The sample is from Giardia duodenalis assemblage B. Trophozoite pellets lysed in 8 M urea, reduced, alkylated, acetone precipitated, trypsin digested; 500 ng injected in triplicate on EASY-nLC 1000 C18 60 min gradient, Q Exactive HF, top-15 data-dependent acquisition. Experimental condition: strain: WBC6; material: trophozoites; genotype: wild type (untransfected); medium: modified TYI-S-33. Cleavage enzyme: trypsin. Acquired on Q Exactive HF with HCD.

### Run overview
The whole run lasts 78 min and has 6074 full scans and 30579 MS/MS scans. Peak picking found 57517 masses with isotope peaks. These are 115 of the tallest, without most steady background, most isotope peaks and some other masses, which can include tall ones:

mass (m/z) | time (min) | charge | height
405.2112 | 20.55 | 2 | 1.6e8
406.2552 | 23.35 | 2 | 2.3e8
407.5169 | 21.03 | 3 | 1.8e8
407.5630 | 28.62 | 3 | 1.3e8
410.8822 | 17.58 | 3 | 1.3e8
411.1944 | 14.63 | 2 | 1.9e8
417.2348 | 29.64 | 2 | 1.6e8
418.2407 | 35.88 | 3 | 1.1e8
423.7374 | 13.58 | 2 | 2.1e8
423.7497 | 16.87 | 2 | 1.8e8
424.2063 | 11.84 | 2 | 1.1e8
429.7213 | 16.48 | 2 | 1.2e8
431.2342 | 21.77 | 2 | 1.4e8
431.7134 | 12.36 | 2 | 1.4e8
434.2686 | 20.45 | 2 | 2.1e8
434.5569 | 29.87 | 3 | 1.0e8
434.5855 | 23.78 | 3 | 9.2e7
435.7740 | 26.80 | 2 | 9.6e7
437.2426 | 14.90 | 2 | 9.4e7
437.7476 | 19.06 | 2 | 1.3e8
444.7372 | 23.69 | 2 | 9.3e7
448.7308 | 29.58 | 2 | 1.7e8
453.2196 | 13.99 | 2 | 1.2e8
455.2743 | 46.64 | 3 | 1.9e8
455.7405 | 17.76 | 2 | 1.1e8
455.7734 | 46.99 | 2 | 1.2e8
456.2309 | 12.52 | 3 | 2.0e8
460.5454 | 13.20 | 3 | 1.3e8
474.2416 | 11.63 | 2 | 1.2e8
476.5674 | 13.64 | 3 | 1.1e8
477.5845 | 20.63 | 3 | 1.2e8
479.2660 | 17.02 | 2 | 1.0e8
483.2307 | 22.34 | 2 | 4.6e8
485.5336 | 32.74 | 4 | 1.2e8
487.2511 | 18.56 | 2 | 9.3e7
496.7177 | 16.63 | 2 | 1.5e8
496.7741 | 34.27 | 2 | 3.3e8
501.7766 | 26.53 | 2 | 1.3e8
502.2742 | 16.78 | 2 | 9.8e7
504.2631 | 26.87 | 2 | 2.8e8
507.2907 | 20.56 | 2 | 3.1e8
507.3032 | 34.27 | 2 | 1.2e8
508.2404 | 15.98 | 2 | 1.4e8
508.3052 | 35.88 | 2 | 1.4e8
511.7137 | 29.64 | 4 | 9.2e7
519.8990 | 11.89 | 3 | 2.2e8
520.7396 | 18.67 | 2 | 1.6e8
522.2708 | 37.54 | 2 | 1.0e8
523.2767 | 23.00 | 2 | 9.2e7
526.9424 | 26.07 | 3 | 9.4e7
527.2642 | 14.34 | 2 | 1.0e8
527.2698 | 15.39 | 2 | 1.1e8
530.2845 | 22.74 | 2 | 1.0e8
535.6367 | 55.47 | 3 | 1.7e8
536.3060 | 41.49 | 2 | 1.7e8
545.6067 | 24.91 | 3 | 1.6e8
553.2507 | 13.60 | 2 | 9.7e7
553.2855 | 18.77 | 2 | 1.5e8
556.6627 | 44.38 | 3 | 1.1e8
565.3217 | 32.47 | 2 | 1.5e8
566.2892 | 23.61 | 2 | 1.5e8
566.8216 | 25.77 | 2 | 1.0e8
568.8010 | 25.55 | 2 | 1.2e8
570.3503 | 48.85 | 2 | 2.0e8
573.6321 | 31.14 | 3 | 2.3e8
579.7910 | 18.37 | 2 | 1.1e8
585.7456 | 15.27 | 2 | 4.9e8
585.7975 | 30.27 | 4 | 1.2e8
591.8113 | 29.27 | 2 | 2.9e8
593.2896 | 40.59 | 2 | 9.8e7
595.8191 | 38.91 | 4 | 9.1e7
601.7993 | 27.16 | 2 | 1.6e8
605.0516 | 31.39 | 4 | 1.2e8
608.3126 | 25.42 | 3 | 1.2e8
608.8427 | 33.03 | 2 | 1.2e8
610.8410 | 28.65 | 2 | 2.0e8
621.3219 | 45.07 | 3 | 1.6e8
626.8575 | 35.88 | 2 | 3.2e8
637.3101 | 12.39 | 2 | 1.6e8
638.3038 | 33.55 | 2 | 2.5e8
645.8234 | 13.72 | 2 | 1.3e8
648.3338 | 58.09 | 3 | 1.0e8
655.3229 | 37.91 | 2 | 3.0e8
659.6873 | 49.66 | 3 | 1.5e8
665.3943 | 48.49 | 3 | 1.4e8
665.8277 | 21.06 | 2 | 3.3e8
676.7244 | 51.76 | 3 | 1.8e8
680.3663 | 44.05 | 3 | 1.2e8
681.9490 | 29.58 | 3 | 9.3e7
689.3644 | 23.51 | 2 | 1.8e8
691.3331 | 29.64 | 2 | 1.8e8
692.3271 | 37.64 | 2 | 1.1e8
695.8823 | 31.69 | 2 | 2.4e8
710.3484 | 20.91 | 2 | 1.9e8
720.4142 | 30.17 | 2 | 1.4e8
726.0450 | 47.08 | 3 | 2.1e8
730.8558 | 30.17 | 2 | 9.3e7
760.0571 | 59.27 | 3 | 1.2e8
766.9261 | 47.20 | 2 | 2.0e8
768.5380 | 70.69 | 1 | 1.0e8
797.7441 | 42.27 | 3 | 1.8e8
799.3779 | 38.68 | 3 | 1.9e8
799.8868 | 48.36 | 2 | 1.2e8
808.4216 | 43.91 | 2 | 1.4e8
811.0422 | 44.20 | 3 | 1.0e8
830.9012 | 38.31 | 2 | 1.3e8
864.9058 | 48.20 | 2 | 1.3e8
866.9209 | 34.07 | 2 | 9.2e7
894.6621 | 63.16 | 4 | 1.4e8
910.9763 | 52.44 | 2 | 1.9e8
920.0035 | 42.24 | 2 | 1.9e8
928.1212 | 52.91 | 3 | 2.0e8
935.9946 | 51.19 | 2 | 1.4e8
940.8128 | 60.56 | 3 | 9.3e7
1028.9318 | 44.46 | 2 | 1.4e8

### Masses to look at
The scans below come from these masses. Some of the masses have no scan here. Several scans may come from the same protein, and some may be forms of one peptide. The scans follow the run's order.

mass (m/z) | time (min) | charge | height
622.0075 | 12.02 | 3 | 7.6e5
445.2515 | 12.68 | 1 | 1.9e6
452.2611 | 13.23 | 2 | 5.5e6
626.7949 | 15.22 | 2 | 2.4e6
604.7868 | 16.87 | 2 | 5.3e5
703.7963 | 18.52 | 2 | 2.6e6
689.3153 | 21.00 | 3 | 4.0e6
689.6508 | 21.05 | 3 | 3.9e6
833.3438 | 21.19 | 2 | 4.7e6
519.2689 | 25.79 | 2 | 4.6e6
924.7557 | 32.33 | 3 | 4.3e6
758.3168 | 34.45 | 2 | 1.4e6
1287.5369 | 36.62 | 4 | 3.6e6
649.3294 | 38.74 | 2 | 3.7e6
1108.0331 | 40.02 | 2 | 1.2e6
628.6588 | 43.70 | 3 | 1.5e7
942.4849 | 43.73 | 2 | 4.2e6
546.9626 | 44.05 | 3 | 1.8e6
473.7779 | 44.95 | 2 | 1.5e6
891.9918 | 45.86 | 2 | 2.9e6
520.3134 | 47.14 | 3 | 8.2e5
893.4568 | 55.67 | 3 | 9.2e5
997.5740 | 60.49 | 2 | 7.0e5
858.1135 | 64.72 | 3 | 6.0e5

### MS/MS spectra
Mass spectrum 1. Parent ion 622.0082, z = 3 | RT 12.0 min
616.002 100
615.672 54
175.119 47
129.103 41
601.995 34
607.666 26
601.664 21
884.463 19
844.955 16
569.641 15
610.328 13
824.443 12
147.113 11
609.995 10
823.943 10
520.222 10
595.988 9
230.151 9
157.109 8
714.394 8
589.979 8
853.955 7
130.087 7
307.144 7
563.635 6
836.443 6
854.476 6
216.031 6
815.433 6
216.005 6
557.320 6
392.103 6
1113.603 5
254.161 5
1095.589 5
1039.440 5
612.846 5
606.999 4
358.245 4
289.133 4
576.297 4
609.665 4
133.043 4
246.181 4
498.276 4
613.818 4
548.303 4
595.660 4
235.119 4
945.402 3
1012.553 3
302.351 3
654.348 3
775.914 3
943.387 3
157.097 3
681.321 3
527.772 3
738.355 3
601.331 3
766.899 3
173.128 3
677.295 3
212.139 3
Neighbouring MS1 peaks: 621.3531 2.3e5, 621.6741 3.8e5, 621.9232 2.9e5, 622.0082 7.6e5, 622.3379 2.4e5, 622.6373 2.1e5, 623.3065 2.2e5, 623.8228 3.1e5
Annotated peaks: 175.12 -> y1, 498.28 -> y8++, 853.96 -> y14++, 569.64 -> y14+++, 254.16 -> b2, 576.30 -> b10++, 654.35 -> b11++, 766.90 -> b13++, 844.96 -> b14++, 157.11 -> y1-H2O, 824.44 -> y6-NH3, 836.44 -> b14-NH3++, 615.67 -> precursor-H2O+++, 616.00 -> precursor-NH3+++
Possible sequences:
1. RPEEVTRPGERPQRR isolated at M+1 (prob. 99%)

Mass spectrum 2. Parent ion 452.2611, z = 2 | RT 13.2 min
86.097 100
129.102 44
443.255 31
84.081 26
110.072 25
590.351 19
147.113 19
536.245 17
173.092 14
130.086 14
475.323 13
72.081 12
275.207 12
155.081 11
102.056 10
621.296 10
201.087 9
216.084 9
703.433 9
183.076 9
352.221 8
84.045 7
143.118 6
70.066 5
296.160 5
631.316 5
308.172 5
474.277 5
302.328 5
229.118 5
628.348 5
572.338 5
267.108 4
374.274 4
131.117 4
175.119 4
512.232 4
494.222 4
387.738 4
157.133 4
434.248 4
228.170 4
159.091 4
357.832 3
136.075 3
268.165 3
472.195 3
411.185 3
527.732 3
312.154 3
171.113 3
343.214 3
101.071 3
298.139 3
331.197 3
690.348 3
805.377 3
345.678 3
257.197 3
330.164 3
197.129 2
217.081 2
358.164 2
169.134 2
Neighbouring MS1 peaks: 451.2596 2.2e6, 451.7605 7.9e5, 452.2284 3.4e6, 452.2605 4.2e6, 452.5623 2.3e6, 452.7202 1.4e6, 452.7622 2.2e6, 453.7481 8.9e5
Annotated peaks: 147.11 -> y1, 275.21 -> y2, 374.27 -> y3, 475.32 -> y4, 590.35 -> y5, 703.43 -> y6, 352.22 -> y6++, 387.74 -> y7++, 201.09 -> b2, 129.10 -> y1-H2O, 130.09 -> y1-NH3, 257.20 -> y2-H2O, 572.34 -> y5-H2O, 343.21 -> y6-H2O++, 183.08 -> b2-H2O, 296.16 -> b3-H2O, 411.19 -> b4-H2O, 512.23 -> b5-H2O, 102.06 -> a1, 173.09 -> a2, 443.26 -> precursor-H2O++, 217.08 -> internal DT, 228.17 -> internal VK, 229.12 -> internal LD, 312.15 -> internal LDT-H2O, 330.16 -> internal LDT, 72.08 -> imm V, 84.05 -> imm E-H2O, 84.08 -> imm K-NH3, 86.10 -> imm L/I
Possible sequences:
1. EALDTVKK (prob. 99%)

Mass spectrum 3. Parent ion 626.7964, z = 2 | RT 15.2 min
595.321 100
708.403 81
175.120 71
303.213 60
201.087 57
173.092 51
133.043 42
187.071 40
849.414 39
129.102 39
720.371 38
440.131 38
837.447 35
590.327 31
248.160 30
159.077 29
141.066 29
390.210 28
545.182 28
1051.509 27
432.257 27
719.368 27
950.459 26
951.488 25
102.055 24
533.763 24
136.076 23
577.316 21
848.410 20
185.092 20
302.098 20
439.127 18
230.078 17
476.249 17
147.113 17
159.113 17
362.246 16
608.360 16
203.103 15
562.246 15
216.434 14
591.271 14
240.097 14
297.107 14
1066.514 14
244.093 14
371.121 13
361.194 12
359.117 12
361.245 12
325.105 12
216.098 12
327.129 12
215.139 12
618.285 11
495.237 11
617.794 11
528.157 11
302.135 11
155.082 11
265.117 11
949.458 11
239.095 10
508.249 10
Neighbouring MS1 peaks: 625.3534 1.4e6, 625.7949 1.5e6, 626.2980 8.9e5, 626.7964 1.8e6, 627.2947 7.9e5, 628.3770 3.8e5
Annotated peaks: 175.12 -> y1, 303.21 -> y2, 432.26 -> y3, 595.32 -> y4, 708.40 -> y5, 837.45 -> y6, 951.49 -> y7, 476.25 -> y7++, 1066.51 -> y8, 533.76 -> y8++, 591.27 -> y9++, 187.07 -> b2, 302.10 -> b3, 545.18 -> b5, 577.32 -> y4-H2O, 528.16 -> b5-NH3, 159.08 -> a2, 617.79 -> precursor-H2O++, 618.29 -> precursor-NH3++, 216.10 -> internal NE-CO, 230.08 -> internal DN, 244.09 -> internal NE, 359.12 -> internal DNE, 102.06 -> imm E, 136.08 -> imm Y
Possible sequences:
1. ADDNEIYEKR (prob. 99%)
Apparently also in the isolation window: AETTEESISQR (2+, m/z 625.80): 201.09 -> b2, 302.14 -> b3, 390.21 -> y3, 590.33 -> y5, 719.37 -> y6, 848.41 -> y7, 949.46 -> y8

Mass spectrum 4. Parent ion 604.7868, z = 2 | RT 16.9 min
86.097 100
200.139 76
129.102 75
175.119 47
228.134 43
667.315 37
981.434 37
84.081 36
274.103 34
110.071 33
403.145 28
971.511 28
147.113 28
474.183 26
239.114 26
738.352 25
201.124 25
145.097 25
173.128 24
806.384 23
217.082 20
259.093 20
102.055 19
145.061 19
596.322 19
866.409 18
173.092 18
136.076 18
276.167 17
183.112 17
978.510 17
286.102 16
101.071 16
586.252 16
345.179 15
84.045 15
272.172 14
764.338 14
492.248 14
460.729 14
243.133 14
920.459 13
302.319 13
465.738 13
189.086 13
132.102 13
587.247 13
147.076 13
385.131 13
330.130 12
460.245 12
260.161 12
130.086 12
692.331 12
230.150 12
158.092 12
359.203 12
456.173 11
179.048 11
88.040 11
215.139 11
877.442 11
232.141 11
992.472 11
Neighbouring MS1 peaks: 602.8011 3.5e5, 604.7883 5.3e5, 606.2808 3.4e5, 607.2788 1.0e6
Annotated peaks: 175.12 -> y1, 667.32 -> y6, 738.35 -> y7, 866.41 -> y8, 981.43 -> y9, 228.13 -> b2, 158.09 -> y1-NH3, 200.14 -> a2, 84.05 -> imm Q-NH3, 86.10 -> imm L/I, 88.04 -> imm D, 101.07 -> imm Q, 136.08 -> imm Y
Possible sequences:
1. NLDQAGSYNAR (prob. 99%)

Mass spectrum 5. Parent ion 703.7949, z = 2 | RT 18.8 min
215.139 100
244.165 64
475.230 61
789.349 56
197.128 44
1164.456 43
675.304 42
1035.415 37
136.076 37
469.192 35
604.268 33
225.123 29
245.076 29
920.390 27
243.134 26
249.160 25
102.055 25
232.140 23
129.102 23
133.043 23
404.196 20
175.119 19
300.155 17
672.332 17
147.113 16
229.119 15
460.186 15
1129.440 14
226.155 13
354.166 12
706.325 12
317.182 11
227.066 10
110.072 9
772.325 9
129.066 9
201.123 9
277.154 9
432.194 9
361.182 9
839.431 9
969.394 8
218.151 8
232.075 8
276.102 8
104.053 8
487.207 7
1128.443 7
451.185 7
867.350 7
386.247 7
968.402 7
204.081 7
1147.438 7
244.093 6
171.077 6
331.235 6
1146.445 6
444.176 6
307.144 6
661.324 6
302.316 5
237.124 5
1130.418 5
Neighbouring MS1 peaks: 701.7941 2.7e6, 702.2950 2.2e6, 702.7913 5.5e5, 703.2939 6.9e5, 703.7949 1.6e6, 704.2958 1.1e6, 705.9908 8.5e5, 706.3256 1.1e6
Annotated peaks: 175.12 -> y1, 232.14 -> y2, 361.18 -> y3, 475.23 -> y4, 604.27 -> y5, 675.30 -> y6, 789.35 -> y7, 920.39 -> y8, 1035.42 -> y9, 1164.46 -> y10, 243.13 -> b2, 487.21 -> b4, 772.33 -> y7-NH3, 1146.45 -> y10-H2O, 1147.44 -> y10-NH3, 225.12 -> b2-H2O, 354.17 -> b3-H2O, 469.19 -> b4-H2O, 102.06 -> a1, 215.14 -> a2, 227.07 -> internal ED-H2O, 244.09 -> internal EN, 245.08 -> internal ED, 444.18 -> internal AENE, 104.05 -> imm M
Possible sequences:
1. EIEDMNAENEGR (prob. 99%)

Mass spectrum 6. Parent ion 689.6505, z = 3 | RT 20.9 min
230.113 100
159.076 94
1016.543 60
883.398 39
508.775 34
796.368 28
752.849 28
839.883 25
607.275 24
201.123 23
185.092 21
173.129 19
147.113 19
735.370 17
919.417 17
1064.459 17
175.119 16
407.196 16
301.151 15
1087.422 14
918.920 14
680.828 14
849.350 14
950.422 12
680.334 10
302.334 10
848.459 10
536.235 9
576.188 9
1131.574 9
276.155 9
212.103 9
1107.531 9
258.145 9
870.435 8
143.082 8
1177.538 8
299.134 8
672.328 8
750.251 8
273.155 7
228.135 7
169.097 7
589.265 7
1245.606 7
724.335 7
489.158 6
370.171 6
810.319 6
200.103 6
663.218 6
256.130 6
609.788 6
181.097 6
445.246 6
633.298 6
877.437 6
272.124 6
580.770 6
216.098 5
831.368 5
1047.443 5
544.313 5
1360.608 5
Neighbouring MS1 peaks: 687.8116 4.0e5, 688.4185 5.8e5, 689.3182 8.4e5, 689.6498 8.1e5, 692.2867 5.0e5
Annotated peaks: 147.11 -> y1, 276.16 -> y2, 407.20 -> y3, 536.24 -> y4, 607.28 -> y5, 735.37 -> y6, 848.46 -> y7, 1016.54 -> y9, 508.78 -> y9++, 1131.57 -> y10, 1245.61 -> y11, 680.83 -> y12++, 724.34 -> y13++, 752.85 -> y14++, 796.37 -> y15++, 839.88 -> y16++, 883.40 -> y17++, 918.92 -> y18++, 159.08 -> b2, 230.11 -> b3, 301.15 -> b4, 258.15 -> y2-H2O, 589.27 -> y5-H2O, 831.37 -> y16-NH3++, 212.10 -> b3-H2O, 370.17 -> b5-H2O, 273.16 -> a4, 143.08 -> internal AA, 169.10 -> internal PA, 200.10 -> internal GAA, 919.42 -> y18++ isotope
Possible sequences:
1. TGAASSSGSDNDPALKAEMEK isolated at M+1 (prob. 99%)

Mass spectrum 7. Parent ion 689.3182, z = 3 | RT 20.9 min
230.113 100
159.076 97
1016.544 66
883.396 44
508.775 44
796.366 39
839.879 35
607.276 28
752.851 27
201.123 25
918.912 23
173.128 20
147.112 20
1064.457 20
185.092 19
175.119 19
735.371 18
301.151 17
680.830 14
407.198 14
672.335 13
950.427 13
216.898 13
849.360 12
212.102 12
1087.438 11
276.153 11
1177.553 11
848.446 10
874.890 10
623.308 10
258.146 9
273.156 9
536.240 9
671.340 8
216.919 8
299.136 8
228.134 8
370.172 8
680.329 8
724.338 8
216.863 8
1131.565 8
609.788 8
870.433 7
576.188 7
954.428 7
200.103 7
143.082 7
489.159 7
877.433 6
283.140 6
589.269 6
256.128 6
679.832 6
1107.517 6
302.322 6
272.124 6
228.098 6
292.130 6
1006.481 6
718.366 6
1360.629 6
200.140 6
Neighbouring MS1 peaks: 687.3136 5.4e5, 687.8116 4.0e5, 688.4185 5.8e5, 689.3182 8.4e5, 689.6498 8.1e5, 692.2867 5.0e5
Annotated peaks: 147.11 -> y1, 276.15 -> y2, 407.20 -> y3, 536.24 -> y4, 607.28 -> y5, 735.37 -> y6, 848.45 -> y7, 1016.54 -> y9, 508.78 -> y9++, 1131.57 -> y10, 623.31 -> y11++, 1360.63 -> y12, 680.83 -> y12++, 724.34 -> y13++, 752.85 -> y14++, 796.37 -> y15++, 839.88 -> y16++, 883.40 -> y17++, 918.91 -> y18++, 954.43 -> y19++, 159.08 -> b2, 230.11 -> b3, 301.15 -> b4, 258.15 -> y2-H2O, 589.27 -> y5-H2O, 874.89 -> y17-NH3++, 212.10 -> b3-H2O, 283.14 -> b4-H2O, 370.17 -> b5-H2O, 273.16 -> a4, 143.08 -> internal AA, 200.10 -> internal GAA, 200.14 -> internal KA
Possible sequences:
1. TGAASSSGSDNDPALKAEMEK (prob. 99%)

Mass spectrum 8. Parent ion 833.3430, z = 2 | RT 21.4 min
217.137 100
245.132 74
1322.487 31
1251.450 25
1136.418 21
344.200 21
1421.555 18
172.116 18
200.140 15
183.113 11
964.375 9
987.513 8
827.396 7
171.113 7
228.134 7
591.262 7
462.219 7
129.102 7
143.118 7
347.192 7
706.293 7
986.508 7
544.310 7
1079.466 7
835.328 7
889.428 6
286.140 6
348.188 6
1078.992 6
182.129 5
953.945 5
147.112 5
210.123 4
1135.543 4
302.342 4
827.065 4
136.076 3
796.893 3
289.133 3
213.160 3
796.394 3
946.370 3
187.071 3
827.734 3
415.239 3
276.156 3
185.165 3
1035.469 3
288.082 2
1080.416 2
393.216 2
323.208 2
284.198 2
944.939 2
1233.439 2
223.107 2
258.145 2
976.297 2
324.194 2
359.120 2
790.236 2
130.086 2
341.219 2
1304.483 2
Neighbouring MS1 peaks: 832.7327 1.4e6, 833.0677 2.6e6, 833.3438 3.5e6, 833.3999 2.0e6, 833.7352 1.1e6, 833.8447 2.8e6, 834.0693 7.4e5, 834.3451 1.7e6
Annotated peaks: 147.11 -> y1, 276.16 -> y2, 347.19 -> y3, 462.22 -> y4, 591.26 -> y5, 706.29 -> y6, 835.33 -> y7, 964.38 -> y8, 1136.42 -> y10, 1251.45 -> y11, 1322.49 -> y12, 1421.56 -> y13, 245.13 -> b2, 344.20 -> b3, 415.24 -> b4, 129.10 -> y1-H2O, 130.09 -> y1-NH3, 258.15 -> y2-H2O, 946.37 -> y8-H2O, 1233.44 -> y11-H2O, 1304.48 -> y12-H2O, 217.14 -> a2, 143.12 -> internal VA-CO, 171.11 -> internal VA, 185.17 -> internal IV-CO, 187.07 -> internal AD, 213.16 -> internal IV, 284.20 -> internal IVA, 286.14 -> internal VAD, 288.08 -> internal DGD, 359.12 -> internal ADGD
Possible sequences:
1. MIVADGDEEDEDAEK (prob. 99%)

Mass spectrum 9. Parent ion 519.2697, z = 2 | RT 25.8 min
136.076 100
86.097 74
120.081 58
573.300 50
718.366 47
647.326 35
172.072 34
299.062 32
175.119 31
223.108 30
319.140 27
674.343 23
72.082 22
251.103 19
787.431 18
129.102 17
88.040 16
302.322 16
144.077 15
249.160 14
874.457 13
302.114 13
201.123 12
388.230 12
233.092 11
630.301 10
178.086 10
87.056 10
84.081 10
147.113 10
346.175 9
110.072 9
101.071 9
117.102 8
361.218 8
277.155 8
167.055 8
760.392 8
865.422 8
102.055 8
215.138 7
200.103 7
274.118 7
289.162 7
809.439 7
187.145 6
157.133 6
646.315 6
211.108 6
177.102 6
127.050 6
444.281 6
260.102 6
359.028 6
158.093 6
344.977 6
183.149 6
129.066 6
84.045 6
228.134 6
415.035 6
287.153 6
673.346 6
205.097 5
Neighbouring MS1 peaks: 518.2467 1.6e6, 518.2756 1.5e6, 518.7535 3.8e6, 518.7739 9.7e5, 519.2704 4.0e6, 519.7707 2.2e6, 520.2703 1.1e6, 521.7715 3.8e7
Annotated peaks: 175.12 -> y1, 361.22 -> y3, 573.30 -> y5, 287.15 -> y5++, 674.34 -> y6, 787.43 -> y7, 874.46 -> y8, 251.10 -> b2, 158.09 -> y1-NH3, 233.09 -> b2-H2O, 346.18 -> b3-H2O, 223.11 -> a2, 187.15 -> internal LT-CO, 201.12 -> internal SL, 215.14 -> internal LT, 72.08 -> imm V, 86.10 -> imm L/I, 88.04 -> imm D, 136.08 -> imm Y
Possible sequences:
1. YSLTPDSVR (prob. 90%)
Apparently also in the isolation window: NGFAQMVNR (2+, m/z 518.75): 172.07 -> b2, 289.16 -> y2, 319.14 -> b3, 388.23 -> y3, 647.33 -> y5, 718.37 -> y6

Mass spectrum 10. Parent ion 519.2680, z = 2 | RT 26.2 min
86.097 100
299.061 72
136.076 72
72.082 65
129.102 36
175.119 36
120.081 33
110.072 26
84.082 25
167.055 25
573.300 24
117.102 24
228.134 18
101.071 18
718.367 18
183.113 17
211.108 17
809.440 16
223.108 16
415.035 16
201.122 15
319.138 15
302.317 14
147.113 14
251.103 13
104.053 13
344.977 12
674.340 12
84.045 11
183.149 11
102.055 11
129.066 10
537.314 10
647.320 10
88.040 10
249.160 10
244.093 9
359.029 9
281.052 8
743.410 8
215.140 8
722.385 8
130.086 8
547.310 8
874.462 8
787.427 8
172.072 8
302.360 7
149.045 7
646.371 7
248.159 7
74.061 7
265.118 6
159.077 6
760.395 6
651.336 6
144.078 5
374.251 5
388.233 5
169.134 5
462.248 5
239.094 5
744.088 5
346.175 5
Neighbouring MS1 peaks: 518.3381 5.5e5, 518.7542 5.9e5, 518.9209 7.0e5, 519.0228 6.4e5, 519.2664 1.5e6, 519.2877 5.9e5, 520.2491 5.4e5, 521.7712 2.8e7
The same precursor as scan 9 and at about the same time. Recurring here: scan 9's b2, y1, y5, y7 and y8.
Annotated peaks: 175.12 -> y1, 573.30 -> y5, 787.43 -> y7, 874.46 -> y8, 251.10 -> b2, 346.18 -> b3-H2O, 223.11 -> a2, 72.08 -> imm V, 74.06 -> imm T, 86.10 -> imm L/I, 88.04 -> imm D, 136.08 -> imm Y
Possible sequences:
1. YSLTPDSVR (prob. 99%)

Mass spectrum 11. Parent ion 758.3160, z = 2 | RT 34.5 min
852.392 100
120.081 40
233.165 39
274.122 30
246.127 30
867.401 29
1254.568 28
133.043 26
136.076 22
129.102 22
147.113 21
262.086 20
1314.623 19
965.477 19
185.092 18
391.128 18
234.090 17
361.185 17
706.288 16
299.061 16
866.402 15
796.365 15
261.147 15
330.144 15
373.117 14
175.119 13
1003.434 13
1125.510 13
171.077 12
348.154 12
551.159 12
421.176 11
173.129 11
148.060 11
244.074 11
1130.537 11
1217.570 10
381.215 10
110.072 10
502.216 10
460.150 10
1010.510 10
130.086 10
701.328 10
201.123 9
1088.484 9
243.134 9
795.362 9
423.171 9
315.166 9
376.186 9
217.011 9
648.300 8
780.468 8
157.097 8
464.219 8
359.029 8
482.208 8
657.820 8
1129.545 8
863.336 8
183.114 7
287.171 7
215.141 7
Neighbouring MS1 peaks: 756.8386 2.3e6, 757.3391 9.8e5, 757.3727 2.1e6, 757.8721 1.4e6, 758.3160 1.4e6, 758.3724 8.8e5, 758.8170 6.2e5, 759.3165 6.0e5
Annotated peaks: 147.11 -> y1, 464.22 -> y4, 852.39 -> y8, 965.48 -> y9, 1125.51 -> y10, 262.09 -> b2, 391.13 -> b3, 551.16 -> b4, 129.10 -> y1-H2O, 130.09 -> y1-NH3, 315.17 -> y3-H2O, 244.07 -> b2-H2O, 373.12 -> b3-H2O, 133.04 -> a1, 234.09 -> a2, 423.17 -> internal GSFM, 120.08 -> imm F
Possible sequences:
1. C[Carbamidomethyl]TEC[Carbamidomethyl]LPGSFMADK (prob. 99%)
Apparently also in the isolation window: VTPSYVAFTADGER (2+, m/z 756.87): 175.12 -> y1, 201.12 -> b2, 361.19 -> y3, 648.30 -> y6, 795.36 -> y7, 866.40 -> y8

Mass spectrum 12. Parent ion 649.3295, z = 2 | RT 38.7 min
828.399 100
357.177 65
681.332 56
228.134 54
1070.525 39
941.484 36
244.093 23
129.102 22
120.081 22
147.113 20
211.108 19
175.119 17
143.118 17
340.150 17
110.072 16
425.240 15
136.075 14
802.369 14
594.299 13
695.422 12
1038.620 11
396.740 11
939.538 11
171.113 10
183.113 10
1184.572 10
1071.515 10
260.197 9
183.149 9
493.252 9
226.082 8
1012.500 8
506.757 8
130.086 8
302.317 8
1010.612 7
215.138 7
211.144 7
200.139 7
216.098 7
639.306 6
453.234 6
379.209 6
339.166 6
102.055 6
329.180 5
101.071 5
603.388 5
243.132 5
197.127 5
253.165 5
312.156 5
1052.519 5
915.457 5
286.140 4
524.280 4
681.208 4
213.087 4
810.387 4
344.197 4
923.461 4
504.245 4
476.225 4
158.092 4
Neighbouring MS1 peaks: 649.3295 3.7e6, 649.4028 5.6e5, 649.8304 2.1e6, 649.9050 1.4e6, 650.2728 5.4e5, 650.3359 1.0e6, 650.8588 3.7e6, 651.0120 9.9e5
Annotated peaks: 175.12 -> y1, 379.21 -> y3, 493.25 -> y4, 594.30 -> y5, 681.33 -> y6, 828.40 -> y7, 941.48 -> y8, 1070.53 -> y9, 1184.57 -> y10, 228.13 -> b2, 357.18 -> b3, 158.09 -> y1-NH3, 476.23 -> y4-NH3, 810.39 -> y7-H2O, 1052.52 -> y9-H2O, 211.11 -> b2-NH3, 339.17 -> b3-H2O, 340.15 -> b3-NH3, 453.23 -> b4-NH3, 200.14 -> a2, 329.18 -> a3, 215.14 -> internal EL-CO, 216.10 -> internal TN, 226.08 -> internal NE-H2O, 243.13 -> internal EL, 244.09 -> internal NE, 504.25 -> internal NELF, 102.06 -> imm E, 120.08 -> imm F
Possible sequences:
1. INELFSTNGFR (prob. 99%)

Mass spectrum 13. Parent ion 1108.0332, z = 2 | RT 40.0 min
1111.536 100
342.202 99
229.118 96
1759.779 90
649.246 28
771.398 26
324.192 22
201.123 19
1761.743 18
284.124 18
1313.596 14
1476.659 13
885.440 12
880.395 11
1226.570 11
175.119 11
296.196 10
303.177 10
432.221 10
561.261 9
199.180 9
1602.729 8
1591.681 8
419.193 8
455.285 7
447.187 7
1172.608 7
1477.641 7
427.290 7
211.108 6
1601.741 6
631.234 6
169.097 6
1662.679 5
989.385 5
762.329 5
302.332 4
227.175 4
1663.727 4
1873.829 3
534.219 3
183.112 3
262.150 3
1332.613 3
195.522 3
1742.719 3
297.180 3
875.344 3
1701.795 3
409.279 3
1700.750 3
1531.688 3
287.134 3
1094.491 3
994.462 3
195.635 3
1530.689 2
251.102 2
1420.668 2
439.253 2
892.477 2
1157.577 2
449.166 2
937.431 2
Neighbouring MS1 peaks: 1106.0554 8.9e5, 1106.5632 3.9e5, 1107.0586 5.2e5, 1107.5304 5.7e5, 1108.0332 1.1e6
Annotated peaks: 175.12 -> y1, 303.18 -> y2, 432.22 -> y3, 561.26 -> y4, 771.40 -> y6, 885.44 -> y7, 1111.54 -> y9, 1226.57 -> y10, 1313.60 -> y11, 1476.66 -> y12, 1591.68 -> y13, 1759.78 -> y15, 880.40 -> y15++, 229.12 -> b2, 342.20 -> b3, 455.29 -> b4, 211.11 -> b2-H2O, 324.19 -> b3-H2O, 201.12 -> a2, 427.29 -> a4, 169.10 -> internal PA, 199.18 -> internal II-CO, 227.18 -> internal II, 251.10 -> internal YS, 284.12 -> internal PAD, 447.19 -> internal PADY, 534.22 -> internal PADYS, 649.25 -> internal PADYSD
Possible sequences:
1. EVIIPADYSDPENPIEEQR isolated at M+1 (prob. 99%)

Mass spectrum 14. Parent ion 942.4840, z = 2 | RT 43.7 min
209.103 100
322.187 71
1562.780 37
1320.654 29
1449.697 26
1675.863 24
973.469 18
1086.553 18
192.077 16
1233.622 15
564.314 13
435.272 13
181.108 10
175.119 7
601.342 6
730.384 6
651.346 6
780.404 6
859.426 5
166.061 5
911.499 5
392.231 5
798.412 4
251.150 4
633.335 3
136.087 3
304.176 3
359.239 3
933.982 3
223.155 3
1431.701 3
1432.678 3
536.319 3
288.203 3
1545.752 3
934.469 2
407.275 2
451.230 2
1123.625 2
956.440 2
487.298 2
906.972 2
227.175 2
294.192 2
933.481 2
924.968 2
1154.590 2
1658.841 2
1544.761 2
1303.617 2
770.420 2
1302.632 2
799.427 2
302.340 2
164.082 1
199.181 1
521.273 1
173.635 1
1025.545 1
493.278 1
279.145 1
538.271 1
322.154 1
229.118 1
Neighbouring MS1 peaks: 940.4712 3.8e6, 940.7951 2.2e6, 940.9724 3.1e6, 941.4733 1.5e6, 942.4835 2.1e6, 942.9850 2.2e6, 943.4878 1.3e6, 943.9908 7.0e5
Annotated peaks: 175.12 -> y1, 288.20 -> y2, 359.24 -> y3, 487.30 -> y4, 601.34 -> y5, 730.38 -> y6, 859.43 -> y7, 973.47 -> y8, 1086.55 -> y9, 1233.62 -> y10, 1320.65 -> y11, 1449.70 -> y12, 1562.78 -> y13, 1675.86 -> y14, 906.97 -> y15++, 209.10 -> b2, 322.19 -> b3, 435.27 -> b4, 564.31 -> b5, 651.35 -> b6, 798.41 -> b7, 911.50 -> b8, 1025.55 -> b9, 1154.59 -> b10, 956.44 -> y8-NH3, 1302.63 -> y11-H2O, 1303.62 -> y11-NH3, 1432.68 -> y12-NH3, 1544.76 -> y13-H2O, 1545.75 -> y13-NH3, 1658.84 -> y14-NH3, 304.18 -> b3-H2O, 633.34 -> b6-H2O, 780.40 -> b7-H2O, 181.11 -> a2, 294.19 -> a3, 407.28 -> a4, 536.32 -> a5, 770.42 -> a7, 933.48 -> precursor-H2O++, 199.18 -> internal IL-CO, 223.16 -> internal HI-CO, 227.18 -> internal IL, 251.15 -> internal HI, 493.28 -> internal HILE, 933.98 -> precursor-H2O++ isotope
Possible sequences:
1. AHILESFLNEENQALR (prob. 99%)

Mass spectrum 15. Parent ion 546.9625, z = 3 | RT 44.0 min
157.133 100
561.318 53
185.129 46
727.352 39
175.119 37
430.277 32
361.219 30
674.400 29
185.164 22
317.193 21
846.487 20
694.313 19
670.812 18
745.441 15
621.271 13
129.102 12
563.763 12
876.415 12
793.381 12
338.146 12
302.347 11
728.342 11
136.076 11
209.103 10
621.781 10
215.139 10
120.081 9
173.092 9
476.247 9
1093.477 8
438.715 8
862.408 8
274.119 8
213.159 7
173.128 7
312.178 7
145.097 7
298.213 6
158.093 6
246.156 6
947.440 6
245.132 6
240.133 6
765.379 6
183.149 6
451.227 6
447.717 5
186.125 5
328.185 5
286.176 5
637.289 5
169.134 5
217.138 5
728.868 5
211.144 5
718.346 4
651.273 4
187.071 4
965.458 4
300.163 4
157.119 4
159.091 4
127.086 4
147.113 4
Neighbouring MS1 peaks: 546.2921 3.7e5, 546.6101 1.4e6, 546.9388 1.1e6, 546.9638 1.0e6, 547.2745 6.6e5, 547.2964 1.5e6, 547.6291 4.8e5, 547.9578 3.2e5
Annotated peaks: 175.12 -> y1, 246.16 -> y2, 317.19 -> y3, 430.28 -> y4, 561.32 -> y5, 674.40 -> y6, 745.44 -> y7, 846.49 -> y8, 209.10 -> b2, 338.15 -> b3, 451.23 -> b4, 637.29 -> b6, 694.31 -> b7, 793.38 -> b8, 447.72 -> b9++, 965.46 -> b10, 158.09 -> y1-NH3, 300.16 -> y3-NH3, 876.42 -> b9-H2O, 438.72 -> b9-H2O++, 286.18 -> internal TAL
Possible sequences:
1. AHELGEGVTALMLAAR (prob. 90%)

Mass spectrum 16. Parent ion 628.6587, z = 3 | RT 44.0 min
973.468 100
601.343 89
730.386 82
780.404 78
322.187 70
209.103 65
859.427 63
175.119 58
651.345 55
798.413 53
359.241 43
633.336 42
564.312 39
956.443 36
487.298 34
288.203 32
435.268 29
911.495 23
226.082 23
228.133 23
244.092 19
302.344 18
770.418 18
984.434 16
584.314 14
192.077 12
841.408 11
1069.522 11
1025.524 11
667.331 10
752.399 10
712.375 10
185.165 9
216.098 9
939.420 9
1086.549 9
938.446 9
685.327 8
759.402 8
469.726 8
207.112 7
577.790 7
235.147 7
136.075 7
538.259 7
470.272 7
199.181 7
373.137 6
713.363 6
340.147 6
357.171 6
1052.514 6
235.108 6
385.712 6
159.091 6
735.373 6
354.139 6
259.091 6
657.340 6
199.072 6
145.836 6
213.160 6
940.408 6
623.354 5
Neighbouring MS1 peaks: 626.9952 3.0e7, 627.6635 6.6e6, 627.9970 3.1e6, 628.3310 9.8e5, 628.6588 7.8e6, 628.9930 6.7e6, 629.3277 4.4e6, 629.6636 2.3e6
Same neutral mass as scan 14, in a different charge state and at about the same time. The peaks in common include that scan's y2, y3, y4, y5, y6, y7, y8 and y9.
Annotated peaks: 175.12 -> y1, 288.20 -> y2, 359.24 -> y3, 487.30 -> y4, 601.34 -> y5, 730.39 -> y6, 859.43 -> y7, 973.47 -> y8, 1086.55 -> y9, 209.10 -> b2, 322.19 -> b3, 435.27 -> b4, 564.31 -> b5, 651.35 -> b6, 798.41 -> b7, 911.50 -> b8, 577.79 -> b10++, 470.27 -> y4-NH3, 584.31 -> y5-NH3, 712.38 -> y6-H2O, 713.36 -> y6-NH3, 841.41 -> y7-H2O, 956.44 -> y8-NH3, 1069.52 -> y9-NH3, 633.34 -> b6-H2O, 780.40 -> b7-H2O, 623.35 -> a6, 770.42 -> a7, 207.11 -> internal SF-CO, 216.10 -> internal NE-CO, 226.08 -> internal NE-H2O, 228.13 -> internal LN, 235.11 -> internal SF, 244.09 -> internal NE, 259.09 -> internal EE, 373.14 -> internal NEE
Possible sequences:
1. AHILESFLNEENQALR (prob. 99%)

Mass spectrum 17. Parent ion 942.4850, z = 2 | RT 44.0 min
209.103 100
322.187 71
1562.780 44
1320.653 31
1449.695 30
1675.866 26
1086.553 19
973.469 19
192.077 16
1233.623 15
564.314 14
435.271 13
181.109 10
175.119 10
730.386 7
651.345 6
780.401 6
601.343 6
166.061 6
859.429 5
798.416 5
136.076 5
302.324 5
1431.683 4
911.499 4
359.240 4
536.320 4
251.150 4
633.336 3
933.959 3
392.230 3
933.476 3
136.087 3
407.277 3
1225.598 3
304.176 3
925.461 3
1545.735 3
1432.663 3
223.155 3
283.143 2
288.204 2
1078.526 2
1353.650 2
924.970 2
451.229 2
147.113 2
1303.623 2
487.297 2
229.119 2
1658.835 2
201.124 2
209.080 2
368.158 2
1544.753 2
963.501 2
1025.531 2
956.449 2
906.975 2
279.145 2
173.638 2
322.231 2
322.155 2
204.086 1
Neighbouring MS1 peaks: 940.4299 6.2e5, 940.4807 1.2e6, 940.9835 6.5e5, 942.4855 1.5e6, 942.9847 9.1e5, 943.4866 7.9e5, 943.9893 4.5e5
The same neutral mass as scan 16, in a different charge state and at about the same time. Shared peaks include that scan's y2, y3, y4, y5, y6, y7, y8 and y9.
Annotated peaks: 175.12 -> y1, 288.20 -> y2, 359.24 -> y3, 487.30 -> y4, 601.34 -> y5, 730.39 -> y6, 859.43 -> y7, 973.47 -> y8, 1086.55 -> y9, 1233.62 -> y10, 1320.65 -> y11, 1449.70 -> y12, 1562.78 -> y13, 1675.87 -> y14, 209.10 -> b2, 322.19 -> b3, 435.27 -> b4, 564.31 -> b5, 651.35 -> b6, 798.42 -> b7, 911.50 -> b8, 956.45 -> y8-NH3, 1303.62 -> y11-NH3, 1431.68 -> y12-H2O, 1432.66 -> y12-NH3, 1658.84 -> y14-NH3, 304.18 -> b3-H2O, 633.34 -> b6-H2O, 780.40 -> b7-H2O, 181.11 -> a2, 407.28 -> a4, 536.32 -> a5, 933.48 -> precursor-H2O++, 223.16 -> internal HI-CO, 251.15 -> internal HI
Possible sequences:
1. AHILESFLNEENQALR (prob. 99%)

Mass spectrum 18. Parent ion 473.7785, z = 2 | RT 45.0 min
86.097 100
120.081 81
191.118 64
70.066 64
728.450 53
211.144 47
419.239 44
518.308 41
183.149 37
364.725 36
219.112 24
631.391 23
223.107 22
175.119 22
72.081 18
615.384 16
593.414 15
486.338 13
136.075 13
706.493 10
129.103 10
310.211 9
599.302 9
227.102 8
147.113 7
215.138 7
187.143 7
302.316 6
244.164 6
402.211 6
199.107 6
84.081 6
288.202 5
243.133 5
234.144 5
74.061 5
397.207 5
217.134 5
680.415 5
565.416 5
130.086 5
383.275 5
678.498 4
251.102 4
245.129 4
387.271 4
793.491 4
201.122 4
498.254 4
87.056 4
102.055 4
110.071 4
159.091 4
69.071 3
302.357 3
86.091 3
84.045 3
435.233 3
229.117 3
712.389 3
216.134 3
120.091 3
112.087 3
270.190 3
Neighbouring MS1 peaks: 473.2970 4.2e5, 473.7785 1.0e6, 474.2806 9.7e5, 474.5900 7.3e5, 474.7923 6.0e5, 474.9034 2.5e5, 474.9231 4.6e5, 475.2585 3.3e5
Annotated peaks: 175.12 -> y1, 419.24 -> y3, 518.31 -> y4, 631.39 -> y5, 728.45 -> y6, 364.73 -> y6++, 219.11 -> b2, 402.21 -> y3-NH3, 191.12 -> a2, 183.15 -> internal PL-CO, 211.14 -> internal PL, 217.13 -> internal FP-CO, 245.13 -> internal FP, 310.21 -> internal PLV, 70.07 -> imm P, 72.08 -> imm V, 86.10 -> imm L/I, 112.09 -> imm R-NH3, 120.08 -> imm F
Possible sequences:
1. AFPLVPFR (prob. 99%)
Apparently also in the isolation window: IRLPLIITTYSK (3+, m/z 473.30): 147.11 -> y1, 234.14 -> y2, 270.19 -> b2, 383.28 -> b3, 397.21 -> y3, 498.25 -> y4, 593.41 -> b5, 599.30 -> y5, 706.49 -> b6, 712.39 -> y6

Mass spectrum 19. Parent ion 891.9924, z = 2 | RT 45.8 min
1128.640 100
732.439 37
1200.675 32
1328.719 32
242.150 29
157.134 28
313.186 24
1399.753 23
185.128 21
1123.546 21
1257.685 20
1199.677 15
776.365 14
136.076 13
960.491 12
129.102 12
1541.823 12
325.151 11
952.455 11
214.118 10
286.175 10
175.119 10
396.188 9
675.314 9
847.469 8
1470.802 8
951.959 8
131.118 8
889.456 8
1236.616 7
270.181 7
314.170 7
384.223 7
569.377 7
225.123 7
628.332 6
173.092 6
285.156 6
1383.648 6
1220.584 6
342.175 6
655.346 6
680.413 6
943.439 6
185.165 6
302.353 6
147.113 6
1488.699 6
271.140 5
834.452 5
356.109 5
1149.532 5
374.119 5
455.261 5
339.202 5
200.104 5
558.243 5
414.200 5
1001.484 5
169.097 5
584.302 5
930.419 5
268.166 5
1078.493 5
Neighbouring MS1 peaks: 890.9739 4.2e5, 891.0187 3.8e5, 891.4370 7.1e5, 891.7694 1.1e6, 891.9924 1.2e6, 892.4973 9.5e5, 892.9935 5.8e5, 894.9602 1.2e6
Annotated peaks: 175.12 -> y1, 569.38 -> y5, 732.44 -> y6, 847.47 -> y7, 1128.64 -> y10, 1257.69 -> y11, 1328.72 -> y12, 1399.75 -> y13, 1470.80 -> y14, 1541.82 -> y15, 242.15 -> b2, 313.19 -> b3, 384.22 -> b4, 455.26 -> b5, 655.35 -> b7, 225.12 -> b2-NH3, 157.13 -> internal AI-CO, 169.10 -> internal PA, 185.13 -> internal AI, 200.10 -> internal QA, 214.12 -> internal AAA, 271.14 -> internal QAA, 285.16 -> internal AAAA, 342.18 -> internal QAAA, 136.08 -> imm Y
Possible sequences:
1. LQAAAAEPAIDYPALLR (prob. 99%)

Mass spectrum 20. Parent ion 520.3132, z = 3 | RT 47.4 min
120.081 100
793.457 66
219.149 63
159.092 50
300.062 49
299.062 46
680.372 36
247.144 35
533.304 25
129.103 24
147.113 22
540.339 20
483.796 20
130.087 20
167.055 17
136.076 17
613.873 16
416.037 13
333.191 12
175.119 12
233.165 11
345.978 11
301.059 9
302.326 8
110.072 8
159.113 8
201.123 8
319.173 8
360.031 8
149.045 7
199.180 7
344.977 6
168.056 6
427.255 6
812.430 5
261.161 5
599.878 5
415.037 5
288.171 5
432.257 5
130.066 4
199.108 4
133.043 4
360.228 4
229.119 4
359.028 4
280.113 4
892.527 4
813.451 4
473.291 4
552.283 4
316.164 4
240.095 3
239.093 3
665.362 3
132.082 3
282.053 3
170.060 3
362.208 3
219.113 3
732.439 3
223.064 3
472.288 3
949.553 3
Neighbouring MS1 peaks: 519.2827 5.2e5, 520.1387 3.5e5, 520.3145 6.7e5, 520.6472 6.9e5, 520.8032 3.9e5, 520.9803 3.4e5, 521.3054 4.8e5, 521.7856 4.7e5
Annotated peaks: 147.11 -> y1, 333.19 -> y2, 427.26 -> b7++, 483.80 -> b8++, 540.34 -> b9++, 613.87 -> b10++, 129.10 -> y1-H2O, 130.09 -> y1-NH3, 316.16 -> y2-NH3, 949.55 -> b8-NH3, 120.08 -> imm F, 159.09 -> imm W
Possible sequences:
1. RREQVLALIFWK (prob. 90%)
Apparently also in the isolation window: FVLFTLGSR (2+, m/z 520.30): 175.12 -> y1, 247.14 -> b2, 319.17 -> y3, 360.23 -> b3, 432.26 -> y4, 533.30 -> y5, 680.37 -> y6, 793.46 -> y7, 892.53 -> y8

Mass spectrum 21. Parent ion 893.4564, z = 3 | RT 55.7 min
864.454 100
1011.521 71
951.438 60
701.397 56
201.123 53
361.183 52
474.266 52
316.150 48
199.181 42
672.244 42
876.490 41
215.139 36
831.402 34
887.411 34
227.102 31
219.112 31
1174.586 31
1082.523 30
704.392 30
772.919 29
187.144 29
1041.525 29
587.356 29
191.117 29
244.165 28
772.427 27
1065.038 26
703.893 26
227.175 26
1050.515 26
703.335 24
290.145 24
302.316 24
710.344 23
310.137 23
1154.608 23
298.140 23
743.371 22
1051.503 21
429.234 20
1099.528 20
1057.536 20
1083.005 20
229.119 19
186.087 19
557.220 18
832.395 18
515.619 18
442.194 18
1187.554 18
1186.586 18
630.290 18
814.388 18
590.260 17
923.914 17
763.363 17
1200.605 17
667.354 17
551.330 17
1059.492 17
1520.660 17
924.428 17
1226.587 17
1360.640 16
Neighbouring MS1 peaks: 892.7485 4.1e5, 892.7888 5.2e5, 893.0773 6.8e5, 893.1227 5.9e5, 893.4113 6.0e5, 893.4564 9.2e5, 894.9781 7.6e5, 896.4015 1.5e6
Annotated peaks: 763.36 -> y7, 951.44 -> y9, 1050.52 -> y10, 1174.59 -> y22++, 215.14 -> b2, 1051.50 -> y20-H2O++, 667.35 -> b6-H2O, 187.14 -> a2
Possible sequences:
1. TIIDLEQSLDAINAQVSTSDADISR isolated at M+3 (prob. 55%)

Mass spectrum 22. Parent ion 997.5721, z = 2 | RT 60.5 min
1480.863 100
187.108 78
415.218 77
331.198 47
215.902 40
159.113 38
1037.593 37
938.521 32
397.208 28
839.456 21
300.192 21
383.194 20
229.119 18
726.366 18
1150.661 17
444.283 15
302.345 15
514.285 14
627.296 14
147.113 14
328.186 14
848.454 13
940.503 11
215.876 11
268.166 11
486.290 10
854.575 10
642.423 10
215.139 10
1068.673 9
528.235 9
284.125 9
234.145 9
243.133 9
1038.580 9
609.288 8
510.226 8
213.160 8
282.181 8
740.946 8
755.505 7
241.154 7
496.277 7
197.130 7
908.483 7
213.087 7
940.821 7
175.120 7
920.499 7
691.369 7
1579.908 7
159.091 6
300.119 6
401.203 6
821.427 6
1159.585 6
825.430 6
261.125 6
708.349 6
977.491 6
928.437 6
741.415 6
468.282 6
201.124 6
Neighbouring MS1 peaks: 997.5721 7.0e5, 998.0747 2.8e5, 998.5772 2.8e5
Annotated peaks: 147.11 -> y1, 234.15 -> y2, 331.20 -> y3, 444.28 -> y4, 642.42 -> y6, 755.51 -> y7, 854.58 -> y8, 1068.67 -> y10, 1480.86 -> y14, 740.95 -> y14++, 187.11 -> b2, 300.19 -> b3, 415.22 -> b4, 514.29 -> b5, 726.37 -> b7, 282.18 -> b3-H2O, 397.21 -> b4-H2O, 496.28 -> b5-H2O, 708.35 -> b7-H2O, 908.48 -> b9-H2O, 159.11 -> a2, 486.29 -> a5, 197.13 -> internal VP, 201.12 -> internal SI, 213.09 -> internal PD, 213.16 -> internal VL, 229.12 -> internal LD, 300.12 -> internal PDS, 328.19 -> internal VLD, 627.30 -> internal PDSIDV
Possible sequences:
1. SVLDVPDSIDVVIVVIPSK (prob. 99%)

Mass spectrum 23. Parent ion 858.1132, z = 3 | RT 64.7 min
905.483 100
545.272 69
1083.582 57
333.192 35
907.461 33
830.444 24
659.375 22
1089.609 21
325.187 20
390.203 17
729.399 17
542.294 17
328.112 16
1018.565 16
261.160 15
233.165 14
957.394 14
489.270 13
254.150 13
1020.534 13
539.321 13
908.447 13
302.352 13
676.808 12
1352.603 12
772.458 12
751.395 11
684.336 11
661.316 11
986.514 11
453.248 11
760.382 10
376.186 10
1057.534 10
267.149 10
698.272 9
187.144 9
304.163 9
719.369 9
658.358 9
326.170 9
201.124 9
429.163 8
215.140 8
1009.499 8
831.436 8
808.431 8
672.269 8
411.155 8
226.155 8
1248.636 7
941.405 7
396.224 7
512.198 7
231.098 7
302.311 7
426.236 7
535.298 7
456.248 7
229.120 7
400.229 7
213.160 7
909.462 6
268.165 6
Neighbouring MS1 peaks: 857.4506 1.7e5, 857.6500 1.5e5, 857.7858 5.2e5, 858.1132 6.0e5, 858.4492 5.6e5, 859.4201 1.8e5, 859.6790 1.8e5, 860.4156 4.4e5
Annotated peaks: 304.16 -> y2, 661.32 -> y5, 760.38 -> y6, 907.46 -> y7, 1020.53 -> y8, 1248.64 -> y10, 684.34 -> b6, 1009.50 -> b9, 719.37 -> b13++, 830.44 -> y14-NH3++
Possible sequences:
1. RPNSQTPLDLSLDLLFVEDLER isolated at M+2 (prob. 90%)
From: Uncharacterized protein (QR46_1882, A0A132NVL1)
Apparently also in the isolation window: IFEVLGLPDDTTWPGVTALPDWK (3+, m/z 857.44): 261.16 -> b2, 333.19 -> y2, 390.20 -> b3, 489.27 -> b4, 545.27 -> y4, 658.36 -> y5, 659.38 -> b6, 772.46 -> b7, 1083.58 -> y10

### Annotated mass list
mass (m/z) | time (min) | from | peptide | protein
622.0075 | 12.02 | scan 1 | RPEEVTRPGERPQRR isolated at M+1 | -
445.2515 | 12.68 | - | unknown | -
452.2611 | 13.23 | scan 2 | EALDTVKK | -
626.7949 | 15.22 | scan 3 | ADDNEIYEKR | -
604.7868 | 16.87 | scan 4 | NLDQAGSYNAR | -
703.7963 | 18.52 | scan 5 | EIEDMNAENEGR | -
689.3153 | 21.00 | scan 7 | TGAASSSGSDNDPALKAEMEK | -
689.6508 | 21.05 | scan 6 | TGAASSSGSDNDPALKAEMEK isolated at M+1 | -
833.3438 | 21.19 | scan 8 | MIVADGDEEDEDAEK | -
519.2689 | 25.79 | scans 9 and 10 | YSLTPDSVR | -
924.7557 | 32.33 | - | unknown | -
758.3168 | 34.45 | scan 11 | C[Carbamidomethyl]TEC[Carbamidomethyl]LPGSFMADK | -
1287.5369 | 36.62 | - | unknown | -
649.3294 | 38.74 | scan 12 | INELFSTNGFR | -
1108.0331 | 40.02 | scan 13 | EVIIPADYSDPENPIEEQR isolated at M+1 | -
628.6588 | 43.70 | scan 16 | AHILESFLNEENQALR | -
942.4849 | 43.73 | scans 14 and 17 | AHILESFLNEENQALR | -
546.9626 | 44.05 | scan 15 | AHELGEGVTALMLAAR | -
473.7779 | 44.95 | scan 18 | AFPLVPFR | -
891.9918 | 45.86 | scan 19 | LQAAAAEPAIDYPALLR | -
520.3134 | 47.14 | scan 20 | RREQVLALIFWK | -
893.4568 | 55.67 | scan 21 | TIIDLEQSLDAINAQVSTSDADISR isolated at M+3 (uncertain) | -
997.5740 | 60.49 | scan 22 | SVLDVPDSIDVVIVVIPSK | -
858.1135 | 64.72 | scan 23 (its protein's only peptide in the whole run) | RPNSQTPLDLSLDLLFVEDLER isolated at M+2 | Uncharacterized protein (A0A132NVL1) (rests on one peptide)